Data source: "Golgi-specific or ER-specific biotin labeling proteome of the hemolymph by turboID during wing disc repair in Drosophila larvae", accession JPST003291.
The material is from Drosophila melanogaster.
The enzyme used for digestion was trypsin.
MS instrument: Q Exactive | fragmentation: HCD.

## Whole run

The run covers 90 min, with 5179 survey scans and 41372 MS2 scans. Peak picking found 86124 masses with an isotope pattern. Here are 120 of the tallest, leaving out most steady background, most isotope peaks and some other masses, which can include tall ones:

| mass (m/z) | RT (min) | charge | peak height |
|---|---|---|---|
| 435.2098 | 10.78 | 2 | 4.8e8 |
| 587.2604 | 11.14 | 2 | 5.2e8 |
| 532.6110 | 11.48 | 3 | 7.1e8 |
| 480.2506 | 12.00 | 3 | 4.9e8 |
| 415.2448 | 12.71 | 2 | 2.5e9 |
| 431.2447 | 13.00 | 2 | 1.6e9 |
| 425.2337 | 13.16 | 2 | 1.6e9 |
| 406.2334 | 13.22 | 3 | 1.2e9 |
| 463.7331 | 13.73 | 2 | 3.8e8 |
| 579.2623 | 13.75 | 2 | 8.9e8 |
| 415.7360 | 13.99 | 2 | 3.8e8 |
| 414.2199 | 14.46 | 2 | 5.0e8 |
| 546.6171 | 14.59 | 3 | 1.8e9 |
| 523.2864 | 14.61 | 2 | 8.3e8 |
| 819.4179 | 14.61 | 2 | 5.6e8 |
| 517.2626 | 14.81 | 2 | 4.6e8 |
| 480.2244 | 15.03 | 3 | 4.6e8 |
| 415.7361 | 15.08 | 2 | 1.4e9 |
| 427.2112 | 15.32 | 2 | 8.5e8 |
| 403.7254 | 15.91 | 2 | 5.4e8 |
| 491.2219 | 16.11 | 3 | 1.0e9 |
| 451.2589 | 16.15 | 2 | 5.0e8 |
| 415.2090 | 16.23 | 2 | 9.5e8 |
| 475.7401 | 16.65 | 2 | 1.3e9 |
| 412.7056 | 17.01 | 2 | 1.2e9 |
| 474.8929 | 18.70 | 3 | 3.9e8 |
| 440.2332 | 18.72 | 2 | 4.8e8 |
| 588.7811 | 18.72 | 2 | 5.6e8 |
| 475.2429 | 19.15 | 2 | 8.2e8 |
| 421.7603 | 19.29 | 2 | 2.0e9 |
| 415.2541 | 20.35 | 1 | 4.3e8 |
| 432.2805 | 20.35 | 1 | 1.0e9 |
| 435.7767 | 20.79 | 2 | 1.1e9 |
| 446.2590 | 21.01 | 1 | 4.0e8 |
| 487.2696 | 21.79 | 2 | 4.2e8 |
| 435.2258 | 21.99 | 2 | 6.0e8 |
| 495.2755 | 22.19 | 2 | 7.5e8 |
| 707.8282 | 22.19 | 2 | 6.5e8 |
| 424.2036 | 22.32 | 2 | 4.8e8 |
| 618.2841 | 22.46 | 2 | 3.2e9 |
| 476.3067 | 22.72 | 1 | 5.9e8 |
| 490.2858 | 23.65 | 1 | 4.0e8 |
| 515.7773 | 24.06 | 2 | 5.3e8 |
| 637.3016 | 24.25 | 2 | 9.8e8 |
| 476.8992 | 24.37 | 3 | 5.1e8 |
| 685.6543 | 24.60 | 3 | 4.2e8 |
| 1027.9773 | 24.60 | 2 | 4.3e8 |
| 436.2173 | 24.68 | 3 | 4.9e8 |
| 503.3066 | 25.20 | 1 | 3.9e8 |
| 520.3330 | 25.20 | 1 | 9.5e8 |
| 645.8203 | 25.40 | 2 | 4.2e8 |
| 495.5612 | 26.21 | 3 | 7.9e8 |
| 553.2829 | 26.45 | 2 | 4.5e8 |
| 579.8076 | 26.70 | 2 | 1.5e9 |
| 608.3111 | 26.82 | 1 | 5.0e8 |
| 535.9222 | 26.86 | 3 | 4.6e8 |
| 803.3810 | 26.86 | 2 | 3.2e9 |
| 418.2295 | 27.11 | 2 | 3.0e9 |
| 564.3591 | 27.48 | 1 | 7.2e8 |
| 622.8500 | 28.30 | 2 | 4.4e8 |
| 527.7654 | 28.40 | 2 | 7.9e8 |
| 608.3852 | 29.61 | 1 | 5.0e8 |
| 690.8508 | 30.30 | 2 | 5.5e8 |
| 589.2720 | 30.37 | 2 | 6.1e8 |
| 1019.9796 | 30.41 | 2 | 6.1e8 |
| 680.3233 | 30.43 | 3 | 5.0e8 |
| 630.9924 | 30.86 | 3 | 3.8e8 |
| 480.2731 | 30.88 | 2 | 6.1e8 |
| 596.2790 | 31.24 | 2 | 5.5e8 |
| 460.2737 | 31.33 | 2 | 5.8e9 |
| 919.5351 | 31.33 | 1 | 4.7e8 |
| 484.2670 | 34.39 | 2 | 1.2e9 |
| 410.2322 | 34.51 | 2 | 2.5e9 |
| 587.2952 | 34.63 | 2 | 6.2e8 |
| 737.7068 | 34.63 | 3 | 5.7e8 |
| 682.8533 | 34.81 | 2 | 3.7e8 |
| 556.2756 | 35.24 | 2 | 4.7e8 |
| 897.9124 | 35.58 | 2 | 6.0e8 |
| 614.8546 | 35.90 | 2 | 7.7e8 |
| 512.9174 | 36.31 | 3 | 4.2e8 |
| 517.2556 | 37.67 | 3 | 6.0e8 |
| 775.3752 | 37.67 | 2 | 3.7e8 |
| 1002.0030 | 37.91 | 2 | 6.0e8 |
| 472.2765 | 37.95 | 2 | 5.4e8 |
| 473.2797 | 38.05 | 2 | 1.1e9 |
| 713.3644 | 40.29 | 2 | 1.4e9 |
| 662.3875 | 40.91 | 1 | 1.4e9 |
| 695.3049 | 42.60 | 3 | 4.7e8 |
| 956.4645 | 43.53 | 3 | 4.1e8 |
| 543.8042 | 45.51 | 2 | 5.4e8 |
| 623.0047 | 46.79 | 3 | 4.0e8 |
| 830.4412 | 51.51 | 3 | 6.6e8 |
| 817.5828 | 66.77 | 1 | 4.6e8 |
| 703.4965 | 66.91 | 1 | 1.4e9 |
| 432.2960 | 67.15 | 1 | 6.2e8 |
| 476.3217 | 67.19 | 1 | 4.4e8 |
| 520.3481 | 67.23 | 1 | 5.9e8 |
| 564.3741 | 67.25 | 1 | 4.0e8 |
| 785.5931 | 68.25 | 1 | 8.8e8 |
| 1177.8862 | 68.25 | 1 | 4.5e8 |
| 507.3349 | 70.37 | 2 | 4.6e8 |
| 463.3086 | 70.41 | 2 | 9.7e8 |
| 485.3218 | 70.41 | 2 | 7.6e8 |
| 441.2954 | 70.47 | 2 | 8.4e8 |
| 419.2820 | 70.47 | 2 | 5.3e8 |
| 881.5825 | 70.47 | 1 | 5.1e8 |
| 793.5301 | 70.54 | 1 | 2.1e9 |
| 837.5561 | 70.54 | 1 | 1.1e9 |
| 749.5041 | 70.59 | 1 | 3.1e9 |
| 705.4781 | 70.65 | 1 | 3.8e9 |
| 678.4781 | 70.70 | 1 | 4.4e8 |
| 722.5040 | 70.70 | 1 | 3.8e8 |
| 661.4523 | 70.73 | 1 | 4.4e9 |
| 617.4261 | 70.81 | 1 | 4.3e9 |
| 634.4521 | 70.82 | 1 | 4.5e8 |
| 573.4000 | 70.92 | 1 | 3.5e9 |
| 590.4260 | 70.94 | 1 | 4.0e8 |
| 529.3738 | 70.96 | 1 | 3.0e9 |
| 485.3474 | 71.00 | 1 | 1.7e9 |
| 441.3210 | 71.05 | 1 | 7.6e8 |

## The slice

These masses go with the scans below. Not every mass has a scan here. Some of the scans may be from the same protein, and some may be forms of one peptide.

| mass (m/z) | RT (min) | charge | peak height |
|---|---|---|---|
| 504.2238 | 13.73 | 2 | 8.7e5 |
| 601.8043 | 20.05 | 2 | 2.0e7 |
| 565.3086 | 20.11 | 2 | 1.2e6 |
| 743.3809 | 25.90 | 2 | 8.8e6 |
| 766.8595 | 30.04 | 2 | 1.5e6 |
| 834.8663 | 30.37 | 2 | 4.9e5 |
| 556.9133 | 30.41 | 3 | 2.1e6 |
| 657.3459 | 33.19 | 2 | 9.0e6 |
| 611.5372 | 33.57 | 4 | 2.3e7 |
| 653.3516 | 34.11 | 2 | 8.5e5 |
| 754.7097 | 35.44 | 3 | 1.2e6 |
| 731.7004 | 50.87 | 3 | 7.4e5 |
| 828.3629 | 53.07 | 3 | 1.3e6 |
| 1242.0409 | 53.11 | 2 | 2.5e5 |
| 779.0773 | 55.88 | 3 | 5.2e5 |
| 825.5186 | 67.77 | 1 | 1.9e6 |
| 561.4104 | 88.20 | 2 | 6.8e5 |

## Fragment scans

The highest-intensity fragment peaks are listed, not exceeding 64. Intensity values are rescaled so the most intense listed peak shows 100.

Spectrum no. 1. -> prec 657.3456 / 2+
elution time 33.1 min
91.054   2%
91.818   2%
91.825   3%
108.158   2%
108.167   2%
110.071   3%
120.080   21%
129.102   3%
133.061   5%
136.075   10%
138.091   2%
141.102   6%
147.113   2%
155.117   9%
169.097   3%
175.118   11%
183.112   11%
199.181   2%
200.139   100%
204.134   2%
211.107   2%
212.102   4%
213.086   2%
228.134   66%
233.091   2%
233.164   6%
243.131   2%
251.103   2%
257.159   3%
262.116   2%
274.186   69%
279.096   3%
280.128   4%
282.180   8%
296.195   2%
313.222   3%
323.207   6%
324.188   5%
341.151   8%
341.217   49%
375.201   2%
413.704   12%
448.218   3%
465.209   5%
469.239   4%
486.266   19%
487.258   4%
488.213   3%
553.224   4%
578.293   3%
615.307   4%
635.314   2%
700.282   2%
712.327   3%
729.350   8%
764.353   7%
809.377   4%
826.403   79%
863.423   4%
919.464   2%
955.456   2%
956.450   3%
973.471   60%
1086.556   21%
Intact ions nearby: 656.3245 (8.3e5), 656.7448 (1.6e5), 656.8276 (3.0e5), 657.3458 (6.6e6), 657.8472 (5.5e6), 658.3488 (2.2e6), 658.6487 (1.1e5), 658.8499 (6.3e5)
Interpretation: NLIFPNEPDVR
Estimated confidence: near certain, 99%
Peak assignments:
mz,ion
120.080,F immonium
175.118,y1
200.139,a2
211.107,b2-NH3
212.102,PN internal
213.086,PD internal
228.134,b2
257.159,y2-NH3
274.186,y2
313.222,a3
323.207,b3-H2O
324.188,b3-NH3
341.217,b3
413.704,y7++
469.239,y4-NH3
486.266,y4
488.213,FPNE internal
553.224,PNEPD internal
615.307,y5
712.327,y6-NH3
729.350,y6
809.377,y7-NH3
826.403,y7
955.456,y8-H2O
956.450,y8-NH3
973.471,y8
1086.556,y9

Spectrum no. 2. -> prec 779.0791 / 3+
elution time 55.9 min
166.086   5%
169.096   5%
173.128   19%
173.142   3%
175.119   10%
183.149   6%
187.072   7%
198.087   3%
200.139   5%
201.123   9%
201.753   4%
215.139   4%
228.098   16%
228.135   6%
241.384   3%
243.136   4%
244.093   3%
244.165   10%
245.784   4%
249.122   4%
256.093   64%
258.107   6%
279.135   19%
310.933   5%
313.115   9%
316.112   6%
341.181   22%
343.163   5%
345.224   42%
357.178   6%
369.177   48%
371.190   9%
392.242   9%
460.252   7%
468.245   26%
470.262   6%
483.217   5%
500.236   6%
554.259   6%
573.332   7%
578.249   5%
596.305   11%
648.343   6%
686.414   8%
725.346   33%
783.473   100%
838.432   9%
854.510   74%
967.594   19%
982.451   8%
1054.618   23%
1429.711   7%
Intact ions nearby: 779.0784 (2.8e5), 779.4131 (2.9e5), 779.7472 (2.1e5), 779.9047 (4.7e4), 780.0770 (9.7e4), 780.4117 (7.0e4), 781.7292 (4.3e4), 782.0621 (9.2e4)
Interpretation: unidentified

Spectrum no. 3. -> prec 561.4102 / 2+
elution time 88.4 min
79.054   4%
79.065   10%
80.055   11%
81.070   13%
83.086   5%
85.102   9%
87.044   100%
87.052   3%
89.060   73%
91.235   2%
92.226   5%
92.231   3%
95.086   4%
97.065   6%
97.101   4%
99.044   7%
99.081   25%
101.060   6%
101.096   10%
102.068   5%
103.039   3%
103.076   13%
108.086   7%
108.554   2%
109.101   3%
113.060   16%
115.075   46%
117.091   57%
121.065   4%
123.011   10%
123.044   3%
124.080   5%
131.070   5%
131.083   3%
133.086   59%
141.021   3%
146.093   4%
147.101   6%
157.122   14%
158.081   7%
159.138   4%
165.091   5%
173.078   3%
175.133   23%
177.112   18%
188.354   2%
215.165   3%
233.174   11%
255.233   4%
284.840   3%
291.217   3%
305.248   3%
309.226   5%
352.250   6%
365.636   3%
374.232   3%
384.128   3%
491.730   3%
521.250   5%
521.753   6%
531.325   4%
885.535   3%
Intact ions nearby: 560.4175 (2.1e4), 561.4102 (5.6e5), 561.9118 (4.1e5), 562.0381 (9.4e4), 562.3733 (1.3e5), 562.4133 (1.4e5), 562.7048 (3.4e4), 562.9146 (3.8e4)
Interpretation: no reliable match

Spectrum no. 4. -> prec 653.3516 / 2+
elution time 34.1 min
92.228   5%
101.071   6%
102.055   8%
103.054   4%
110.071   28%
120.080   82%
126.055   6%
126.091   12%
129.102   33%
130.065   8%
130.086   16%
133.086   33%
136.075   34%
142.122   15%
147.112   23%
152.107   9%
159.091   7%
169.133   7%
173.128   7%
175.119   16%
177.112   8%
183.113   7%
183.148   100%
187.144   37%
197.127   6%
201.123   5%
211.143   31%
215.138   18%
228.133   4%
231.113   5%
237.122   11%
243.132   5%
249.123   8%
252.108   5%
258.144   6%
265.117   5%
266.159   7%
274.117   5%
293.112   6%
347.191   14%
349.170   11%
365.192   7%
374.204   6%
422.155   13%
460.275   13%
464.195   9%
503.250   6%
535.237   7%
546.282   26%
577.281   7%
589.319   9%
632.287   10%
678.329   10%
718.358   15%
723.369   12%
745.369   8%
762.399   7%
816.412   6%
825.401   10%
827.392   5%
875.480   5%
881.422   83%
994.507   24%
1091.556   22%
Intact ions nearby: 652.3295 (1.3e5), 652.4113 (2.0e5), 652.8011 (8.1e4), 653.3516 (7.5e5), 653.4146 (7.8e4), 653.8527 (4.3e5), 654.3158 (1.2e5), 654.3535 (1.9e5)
Interpretation: LTPIYEELAQ[Deamidated]K
Estimated confidence: near certain, 98%
Peak assignments:
mz,ion
102.055,E immonium
129.102,y1-H2O
130.086,y1-NH3
136.075,Y immonium
147.112,y1
187.144,a2
197.127,b2-H2O
215.138,b2
258.144,y2-H2O
347.191,y3
374.204,PIY internal
422.155,YEE internal
460.275,y4
503.250,PIYE internal
535.237,IYEE internal
546.282,y9++
589.319,y5
632.287,PIYEE internal
718.358,y6
745.369,PIYEEL internal
881.422,y7
994.507,y8
1091.556,y9

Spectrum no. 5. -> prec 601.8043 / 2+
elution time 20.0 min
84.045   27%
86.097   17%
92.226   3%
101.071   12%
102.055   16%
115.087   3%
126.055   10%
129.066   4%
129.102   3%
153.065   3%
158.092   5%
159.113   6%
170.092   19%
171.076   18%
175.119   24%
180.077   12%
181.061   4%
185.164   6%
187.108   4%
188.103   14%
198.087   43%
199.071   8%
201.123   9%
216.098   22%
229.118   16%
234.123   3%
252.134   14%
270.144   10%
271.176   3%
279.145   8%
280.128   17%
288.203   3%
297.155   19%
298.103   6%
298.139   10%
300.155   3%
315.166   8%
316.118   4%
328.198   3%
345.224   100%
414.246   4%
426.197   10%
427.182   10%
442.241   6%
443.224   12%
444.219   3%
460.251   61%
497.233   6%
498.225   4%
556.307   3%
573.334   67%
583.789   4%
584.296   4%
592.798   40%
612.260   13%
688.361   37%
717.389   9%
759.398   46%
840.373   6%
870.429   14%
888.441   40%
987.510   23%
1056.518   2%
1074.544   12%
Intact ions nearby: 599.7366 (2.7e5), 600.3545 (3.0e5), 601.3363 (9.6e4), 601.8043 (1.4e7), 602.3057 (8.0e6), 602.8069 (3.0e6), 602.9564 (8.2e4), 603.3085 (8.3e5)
Interpretation: unidentified

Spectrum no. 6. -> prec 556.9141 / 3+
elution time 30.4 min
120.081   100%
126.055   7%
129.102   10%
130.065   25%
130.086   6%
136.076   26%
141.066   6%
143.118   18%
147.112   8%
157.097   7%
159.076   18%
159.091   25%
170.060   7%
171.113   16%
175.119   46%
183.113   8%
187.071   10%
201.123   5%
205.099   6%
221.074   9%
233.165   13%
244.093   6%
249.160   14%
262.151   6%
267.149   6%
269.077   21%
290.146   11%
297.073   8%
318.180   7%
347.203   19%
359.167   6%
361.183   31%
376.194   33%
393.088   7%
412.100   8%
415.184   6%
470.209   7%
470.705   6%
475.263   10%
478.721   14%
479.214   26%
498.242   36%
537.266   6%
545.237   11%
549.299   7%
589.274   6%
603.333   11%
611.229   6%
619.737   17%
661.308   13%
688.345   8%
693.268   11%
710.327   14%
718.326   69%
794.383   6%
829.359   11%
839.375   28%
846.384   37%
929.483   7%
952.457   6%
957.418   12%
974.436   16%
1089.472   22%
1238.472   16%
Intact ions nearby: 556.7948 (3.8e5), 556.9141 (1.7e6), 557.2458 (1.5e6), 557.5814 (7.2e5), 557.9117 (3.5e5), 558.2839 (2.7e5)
Interpretation: LGIFC[+45.9877]DQQGYHADR
Estimated confidence: very likely, 90%
Peak assignments:
mz,ion
120.081,F immonium
136.076,Y immonium
143.118,a2
159.076,AD-CO internal
171.113,b2
175.119,y1
187.071,AD internal
244.093,DQ internal
269.077,FC[+45.9877]-CO internal
290.146,y2
297.073,FC[+45.9877] internal
318.180,GIF internal
361.183,y3
393.088,C[+45.9877]DQ internal
412.100,FC[+45.9877]D internal
415.184,y7-NH3++
478.721,y8-H2O++
479.214,y8-NH3++
498.242,y4
545.237,y9++
611.229,y10-NH3++
619.737,y10++
661.308,y5
693.268,y11++
718.326,y6
829.359,y7-NH3
846.384,y7
957.418,y8-NH3
974.436,y8
1089.472,y9
1238.472,y10

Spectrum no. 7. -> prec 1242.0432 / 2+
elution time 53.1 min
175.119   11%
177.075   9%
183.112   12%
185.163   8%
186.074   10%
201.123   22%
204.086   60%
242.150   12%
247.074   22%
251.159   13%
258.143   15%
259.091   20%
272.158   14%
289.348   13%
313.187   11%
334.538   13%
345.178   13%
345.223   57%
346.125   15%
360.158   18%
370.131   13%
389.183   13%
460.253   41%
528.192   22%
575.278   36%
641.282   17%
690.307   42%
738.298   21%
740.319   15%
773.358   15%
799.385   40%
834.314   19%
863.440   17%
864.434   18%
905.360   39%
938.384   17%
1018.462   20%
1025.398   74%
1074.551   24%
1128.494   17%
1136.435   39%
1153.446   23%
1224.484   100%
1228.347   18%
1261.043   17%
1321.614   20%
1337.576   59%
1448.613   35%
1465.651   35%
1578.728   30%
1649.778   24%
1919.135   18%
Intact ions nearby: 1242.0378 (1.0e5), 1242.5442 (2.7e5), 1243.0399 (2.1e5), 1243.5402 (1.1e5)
Interpretation: MDLSEEEALQIAQSC[+45.9877]VDDNAQK
Estimated confidence: very likely, 90%
Peak assignments:
mz,ion
183.112,LS-H2O internal
201.123,LS internal
242.150,LQ internal
247.074,b2
258.143,y2-NH3
259.091,EE internal
313.187,ALQ internal
346.125,SEE internal
360.158,b3
460.253,y4
575.278,y5
690.307,y6
834.314,b7
905.360,b8
938.384,y8
1025.398,y9
1128.494,b10-H2O
1136.435,y10-NH3
1153.446,y10
1224.484,y11
1337.576,y12
1448.613,y13-NH3
1465.651,y13
1578.728,y14
1649.778,y15

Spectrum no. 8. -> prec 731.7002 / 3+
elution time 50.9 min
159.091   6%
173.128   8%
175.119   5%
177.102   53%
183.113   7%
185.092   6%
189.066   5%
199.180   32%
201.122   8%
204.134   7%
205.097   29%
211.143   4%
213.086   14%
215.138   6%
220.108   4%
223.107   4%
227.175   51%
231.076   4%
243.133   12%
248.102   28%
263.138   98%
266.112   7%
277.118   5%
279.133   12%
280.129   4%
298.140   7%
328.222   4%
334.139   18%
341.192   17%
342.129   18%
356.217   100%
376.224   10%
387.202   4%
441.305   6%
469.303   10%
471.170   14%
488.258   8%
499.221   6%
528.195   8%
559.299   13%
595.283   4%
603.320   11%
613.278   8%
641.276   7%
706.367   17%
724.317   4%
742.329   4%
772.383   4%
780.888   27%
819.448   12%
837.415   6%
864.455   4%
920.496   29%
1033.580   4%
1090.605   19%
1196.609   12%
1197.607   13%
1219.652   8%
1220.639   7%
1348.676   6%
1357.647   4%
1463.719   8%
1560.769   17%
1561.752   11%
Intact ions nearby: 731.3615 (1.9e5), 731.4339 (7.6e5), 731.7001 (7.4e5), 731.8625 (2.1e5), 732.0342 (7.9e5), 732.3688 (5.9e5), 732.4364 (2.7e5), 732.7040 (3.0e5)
Interpretation: GFEVSIPDEEGITLFAFHGK
Estimated confidence: near certain, 99%
Peak assignments:
mz,ion
177.102,a2
204.134,y2
205.097,b2
328.222,ITL internal
334.139,b3
341.192,y3
342.129,PDE internal
471.170,PDEE internal
488.258,y4
528.195,PDEEG internal
559.299,y5
641.276,PDEEGI internal
706.367,y6
772.383,y14-NH3++
780.888,y14++
819.448,y7
920.496,y8
1033.580,y9
1090.605,y10
1219.652,y11
1348.676,y12
1463.719,y13
1560.769,y14

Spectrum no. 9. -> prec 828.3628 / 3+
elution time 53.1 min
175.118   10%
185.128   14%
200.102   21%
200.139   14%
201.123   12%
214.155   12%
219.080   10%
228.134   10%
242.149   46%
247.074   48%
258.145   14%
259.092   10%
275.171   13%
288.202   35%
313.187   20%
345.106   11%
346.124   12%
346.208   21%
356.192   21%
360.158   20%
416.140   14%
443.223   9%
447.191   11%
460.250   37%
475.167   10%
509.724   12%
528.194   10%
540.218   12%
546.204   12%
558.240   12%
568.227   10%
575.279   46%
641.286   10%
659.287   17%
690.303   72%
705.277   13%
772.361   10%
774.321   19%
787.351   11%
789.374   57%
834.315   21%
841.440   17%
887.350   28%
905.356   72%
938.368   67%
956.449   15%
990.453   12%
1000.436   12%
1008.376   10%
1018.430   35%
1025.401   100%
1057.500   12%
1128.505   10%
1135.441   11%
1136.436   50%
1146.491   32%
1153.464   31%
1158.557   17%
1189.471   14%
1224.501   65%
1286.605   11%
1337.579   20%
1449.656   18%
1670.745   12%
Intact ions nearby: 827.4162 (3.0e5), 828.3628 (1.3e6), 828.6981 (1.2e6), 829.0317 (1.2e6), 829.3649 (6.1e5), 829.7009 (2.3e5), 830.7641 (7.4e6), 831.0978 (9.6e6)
The same neutral mass as scan 7, at another charge and at about the same time. The peaks in common include that scan's y4, y5, y6, y8, y9, y10, y11 and y12.
Interpretation: MDLSEEEALQIAQSC[+45.9877]VDDNAQK
Estimated confidence: very likely, 90%
Peak assignments:
mz,ion
185.128,AL internal
200.102,AQ internal
201.123,LS internal
214.155,LQ-CO internal
219.080,a2
242.149,LQ internal
247.074,b2
258.145,y2-NH3
259.092,EE internal
275.171,y2
313.187,ALQ internal
345.106,DDN internal
346.124,SEE internal
346.208,y3
360.158,b3
416.140,DDNA internal
443.223,y4-NH3
447.191,b4
460.250,y4
475.167,SEEE internal
568.227,y10-H2O++
575.279,y5
690.303,y6
705.277,b6
789.374,y7
834.315,b7
887.350,b8-H2O
905.356,b8
938.368,y8
1000.436,b9-H2O
1008.376,y9-NH3
1018.430,b9
1025.401,y9
1135.441,y10-H2O
1136.436,y10-NH3
1146.491,b10
1153.464,y10
1224.501,y11
1337.579,y12

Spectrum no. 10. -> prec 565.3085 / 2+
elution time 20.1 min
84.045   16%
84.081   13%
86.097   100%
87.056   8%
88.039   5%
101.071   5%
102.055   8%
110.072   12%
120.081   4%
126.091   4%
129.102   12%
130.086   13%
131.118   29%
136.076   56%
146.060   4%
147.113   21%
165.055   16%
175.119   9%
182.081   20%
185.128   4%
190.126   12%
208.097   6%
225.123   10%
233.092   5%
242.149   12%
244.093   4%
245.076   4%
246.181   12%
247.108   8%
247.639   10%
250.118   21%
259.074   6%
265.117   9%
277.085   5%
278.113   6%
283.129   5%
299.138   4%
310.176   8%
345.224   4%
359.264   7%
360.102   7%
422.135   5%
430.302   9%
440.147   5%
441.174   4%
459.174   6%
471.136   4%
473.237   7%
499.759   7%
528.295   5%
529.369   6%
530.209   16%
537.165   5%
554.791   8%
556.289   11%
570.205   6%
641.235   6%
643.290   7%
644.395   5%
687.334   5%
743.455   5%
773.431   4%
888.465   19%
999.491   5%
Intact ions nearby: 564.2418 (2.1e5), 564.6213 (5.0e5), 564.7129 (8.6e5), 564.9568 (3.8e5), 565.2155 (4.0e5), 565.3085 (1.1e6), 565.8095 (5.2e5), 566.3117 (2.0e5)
Interpretation: LQDEDVAIVK
Estimated confidence: near certain, 99%
Peak assignments:
mz,ion
84.045,E-H2O immonium
84.081,K-NH3 immonium
86.097,L/I immonium
88.039,D immonium
101.071,Q immonium
102.055,E immonium
129.102,y1-H2O
130.086,y1-NH3
147.113,y1
225.123,b2-NH3
242.149,b2
246.181,y2
359.264,y3
360.102,DED internal
430.302,y4
459.174,DEDV internal
499.759,y9-H2O++
529.369,y5
644.395,y6
773.431,y7
888.465,y8
999.491,y9-NH3

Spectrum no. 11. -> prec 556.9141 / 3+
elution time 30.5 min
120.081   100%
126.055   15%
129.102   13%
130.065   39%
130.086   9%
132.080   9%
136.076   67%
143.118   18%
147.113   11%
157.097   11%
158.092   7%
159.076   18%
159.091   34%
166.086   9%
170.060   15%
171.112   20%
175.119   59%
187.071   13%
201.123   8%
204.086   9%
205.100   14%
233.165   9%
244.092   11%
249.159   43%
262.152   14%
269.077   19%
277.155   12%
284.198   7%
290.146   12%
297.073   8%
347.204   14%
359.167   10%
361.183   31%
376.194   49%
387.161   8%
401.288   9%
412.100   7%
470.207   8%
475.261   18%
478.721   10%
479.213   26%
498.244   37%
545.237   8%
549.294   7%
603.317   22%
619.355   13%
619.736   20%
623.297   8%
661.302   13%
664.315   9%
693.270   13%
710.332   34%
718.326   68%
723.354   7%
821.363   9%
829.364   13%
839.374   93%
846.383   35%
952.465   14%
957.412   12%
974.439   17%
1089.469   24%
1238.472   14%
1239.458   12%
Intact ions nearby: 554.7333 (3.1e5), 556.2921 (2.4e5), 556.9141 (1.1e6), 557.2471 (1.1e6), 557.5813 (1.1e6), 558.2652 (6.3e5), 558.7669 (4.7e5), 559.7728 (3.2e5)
Same precursor as scan 6 and at about the same time. Shared peaks include that scan's y6, y7, y8, y9, y9++, y10, y10++ and y11++.
Interpretation: LGIFC[+45.9877]DQQGYHADR
Estimated confidence: very likely, 90%
Peak assignments:
mz,ion
120.081,F immonium
136.076,Y immonium
143.118,a2
158.092,y1-NH3
159.076,AD-CO internal
171.112,b2
175.119,y1
187.071,AD internal
244.092,DQ internal
269.077,FC[+45.9877]-CO internal
284.198,b3
290.146,y2
297.073,FC[+45.9877] internal
361.183,y3
412.100,FC[+45.9877]D internal
478.721,y8-H2O++
479.213,y8-NH3++
498.244,y4
545.237,y9++
619.736,y10++
661.302,y5
693.270,y11++
718.326,y6
829.364,y7-NH3
846.383,y7
957.412,y8-NH3
974.439,y8
1089.469,y9
1238.472,y10

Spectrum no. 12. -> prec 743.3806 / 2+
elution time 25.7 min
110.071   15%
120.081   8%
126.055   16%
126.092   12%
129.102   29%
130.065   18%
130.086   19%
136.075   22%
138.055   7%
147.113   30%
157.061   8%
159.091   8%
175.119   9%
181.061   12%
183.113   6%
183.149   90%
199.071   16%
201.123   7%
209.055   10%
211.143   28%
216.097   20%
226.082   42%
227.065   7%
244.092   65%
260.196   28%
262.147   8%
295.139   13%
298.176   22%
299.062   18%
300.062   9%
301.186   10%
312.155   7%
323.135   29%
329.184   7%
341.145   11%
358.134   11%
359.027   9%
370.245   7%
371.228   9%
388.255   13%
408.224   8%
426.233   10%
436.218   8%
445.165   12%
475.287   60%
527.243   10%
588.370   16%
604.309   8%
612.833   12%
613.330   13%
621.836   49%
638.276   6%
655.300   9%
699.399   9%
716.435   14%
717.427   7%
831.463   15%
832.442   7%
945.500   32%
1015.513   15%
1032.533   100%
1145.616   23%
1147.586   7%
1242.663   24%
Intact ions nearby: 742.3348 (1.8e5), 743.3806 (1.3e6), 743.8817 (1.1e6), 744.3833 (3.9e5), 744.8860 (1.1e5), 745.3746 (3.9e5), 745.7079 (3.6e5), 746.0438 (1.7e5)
Interpretation: ENPLSNDQISQLK
Estimated confidence: near certain, 99%
Peak assignments:
mz,ion
129.102,y1-H2O
130.086,y1-NH3
147.113,y1
183.113,LS-H2O internal
183.149,PL-CO internal
201.123,LS internal
211.143,PL internal
216.097,a2
226.082,b2-H2O
227.065,b2-NH3
244.092,b2
260.196,y2
298.176,PLS internal
323.135,b3-H2O
329.184,QIS internal
341.145,b3
358.134,NDQ internal
370.245,y3-H2O
371.228,y3-NH3
388.255,y3
436.218,b4-H2O
445.165,SNDQ internal
475.287,y4
527.243,PLSND internal
588.370,y5
612.833,y11-H2O++
613.330,y11-NH3++
621.836,y11++
638.276,b6-NH3
655.300,b6
699.399,y6-NH3
716.435,y6
831.463,y7
945.500,y8
1015.513,y9-NH3
1032.533,y9
1145.616,y10
1242.663,y11

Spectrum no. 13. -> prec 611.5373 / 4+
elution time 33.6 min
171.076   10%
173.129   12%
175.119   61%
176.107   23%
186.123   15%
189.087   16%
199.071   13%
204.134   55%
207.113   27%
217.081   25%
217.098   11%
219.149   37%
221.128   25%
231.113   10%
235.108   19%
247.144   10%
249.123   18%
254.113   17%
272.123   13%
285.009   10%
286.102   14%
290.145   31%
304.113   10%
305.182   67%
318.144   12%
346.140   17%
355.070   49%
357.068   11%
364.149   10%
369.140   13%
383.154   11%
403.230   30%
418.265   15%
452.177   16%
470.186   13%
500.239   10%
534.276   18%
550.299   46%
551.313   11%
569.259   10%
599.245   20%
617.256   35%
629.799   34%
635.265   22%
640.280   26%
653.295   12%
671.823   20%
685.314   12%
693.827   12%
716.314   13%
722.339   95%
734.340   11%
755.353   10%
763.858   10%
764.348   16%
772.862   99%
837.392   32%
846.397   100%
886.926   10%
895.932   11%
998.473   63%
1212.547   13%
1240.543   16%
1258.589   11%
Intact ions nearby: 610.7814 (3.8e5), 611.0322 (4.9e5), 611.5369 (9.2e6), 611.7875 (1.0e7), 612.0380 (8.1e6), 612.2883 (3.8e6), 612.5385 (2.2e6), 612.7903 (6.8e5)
Interpretation: not identified

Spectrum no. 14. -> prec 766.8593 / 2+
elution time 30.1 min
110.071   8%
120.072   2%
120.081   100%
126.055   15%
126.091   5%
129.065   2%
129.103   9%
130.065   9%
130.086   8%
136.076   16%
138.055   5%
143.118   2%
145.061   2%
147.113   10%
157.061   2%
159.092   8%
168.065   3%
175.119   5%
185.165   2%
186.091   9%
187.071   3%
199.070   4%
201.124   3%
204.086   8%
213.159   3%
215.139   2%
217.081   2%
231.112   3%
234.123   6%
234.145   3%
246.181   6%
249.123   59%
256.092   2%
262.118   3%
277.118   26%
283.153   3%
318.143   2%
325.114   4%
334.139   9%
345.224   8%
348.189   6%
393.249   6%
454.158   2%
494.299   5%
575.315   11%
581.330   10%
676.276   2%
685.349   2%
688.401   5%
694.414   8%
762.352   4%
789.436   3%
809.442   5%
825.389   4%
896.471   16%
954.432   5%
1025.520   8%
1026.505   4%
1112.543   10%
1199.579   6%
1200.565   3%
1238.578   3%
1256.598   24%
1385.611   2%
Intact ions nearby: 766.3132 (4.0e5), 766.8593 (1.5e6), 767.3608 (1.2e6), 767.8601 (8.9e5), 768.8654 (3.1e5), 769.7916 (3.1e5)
Interpretation: FEGSSESDLSTFVK
Estimated confidence: near certain, 99%
Peak assignments:
mz,ion
120.081,F immonium
129.103,y1-H2O
130.086,y1-NH3
145.061,GS internal
147.113,y1
187.071,EG internal
199.070,SE-H2O internal
201.124,LS internal
217.081,SE internal
246.181,y2
249.123,a2
277.118,b2
334.139,b3
348.189,TFV internal
393.249,y3
494.299,y4
581.330,y5
694.414,y6
809.442,y7
896.471,y8
1025.520,y9
1112.543,y10
1199.579,y11
1238.578,y12-H2O
1256.598,y12

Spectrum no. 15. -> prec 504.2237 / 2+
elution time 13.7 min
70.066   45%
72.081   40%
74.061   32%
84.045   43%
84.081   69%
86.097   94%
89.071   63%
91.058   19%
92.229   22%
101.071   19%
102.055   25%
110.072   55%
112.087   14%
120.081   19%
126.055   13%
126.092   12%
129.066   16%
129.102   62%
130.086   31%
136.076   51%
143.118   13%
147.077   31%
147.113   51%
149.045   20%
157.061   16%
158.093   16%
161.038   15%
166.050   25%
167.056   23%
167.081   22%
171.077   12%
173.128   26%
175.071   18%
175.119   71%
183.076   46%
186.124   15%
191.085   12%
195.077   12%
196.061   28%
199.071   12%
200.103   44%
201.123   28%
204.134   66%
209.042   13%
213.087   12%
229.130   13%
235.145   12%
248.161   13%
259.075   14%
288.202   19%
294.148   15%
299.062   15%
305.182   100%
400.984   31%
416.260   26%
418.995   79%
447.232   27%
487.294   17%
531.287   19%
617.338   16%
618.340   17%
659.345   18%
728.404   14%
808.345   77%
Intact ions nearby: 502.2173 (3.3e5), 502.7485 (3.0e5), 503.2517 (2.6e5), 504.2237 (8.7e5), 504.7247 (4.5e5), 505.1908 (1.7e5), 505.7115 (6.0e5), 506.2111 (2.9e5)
Interpretation: AQC[+45.9877]QDQLR
Estimated confidence: very likely, 90%
Peak assignments:
mz,ion
84.045,Q-NH3 immonium
86.097,L/I immonium
101.071,Q immonium
112.087,R-NH3 immonium
158.093,y1-NH3
175.119,y1
183.076,b2-NH3
200.103,b2
288.202,y2
416.260,y3
531.287,y4
659.345,y5
808.345,y6

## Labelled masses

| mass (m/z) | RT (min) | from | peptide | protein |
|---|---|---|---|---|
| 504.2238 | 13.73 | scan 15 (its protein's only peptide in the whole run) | AQC[+45.9877]QDQLR | Phenoloxidase-activating factor 2 (C9QP76) (rests on one peptide) |
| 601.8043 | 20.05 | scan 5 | unassigned | - |
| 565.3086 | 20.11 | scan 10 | LQDEDVAIVK | Protein disulfide-isomerase (Q9TWZ1) |
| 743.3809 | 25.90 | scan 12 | ENPLSNDQISQLK | Obp99c |
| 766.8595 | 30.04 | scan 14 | FEGSSESDLSTFVK | Protein disulfide-isomerase (Q9TWZ1) |
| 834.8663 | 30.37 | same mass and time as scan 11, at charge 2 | LGIFC[+45.9877]DQQGYHADR | Obp99c |
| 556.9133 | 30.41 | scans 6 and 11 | LGIFC[+45.9877]DQQGYHADR | Obp99c |
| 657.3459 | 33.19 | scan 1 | NLIFPNEPDVR | Obp99c |
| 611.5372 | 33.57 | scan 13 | unassigned | - |
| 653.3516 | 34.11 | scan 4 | LTPIYEELAQ[Deamidated]K | Protein disulfide-isomerase (Q9TWZ1) |
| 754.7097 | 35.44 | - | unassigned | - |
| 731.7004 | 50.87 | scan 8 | GFEVSIPDEEGITLFAFHGK | GNBP3 |
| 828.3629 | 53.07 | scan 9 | MDLSEEEALQIAQSC[+45.9877]VDDNAQK | Obp99c |
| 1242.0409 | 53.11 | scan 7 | MDLSEEEALQIAQSC[+45.9877]VDDNAQK | Obp99c |
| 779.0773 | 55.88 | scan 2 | unassigned | - |
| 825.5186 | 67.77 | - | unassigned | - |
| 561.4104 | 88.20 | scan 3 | unassigned | - |

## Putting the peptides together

- Scans 1, 6, 7, 9, 11 and 12: 4 peptides of Odorant-binding protein 99c (Obp99c, A9QK28). These scans cover residues 38-61, 71-84 and 91-112 of its 151 residues.
- Scans 4, 10 and 14: 3 peptides of Protein disulfide-isomerase (Q9TWZ1). These scans cover residues 219-232 and 400-420 of its 489 residues.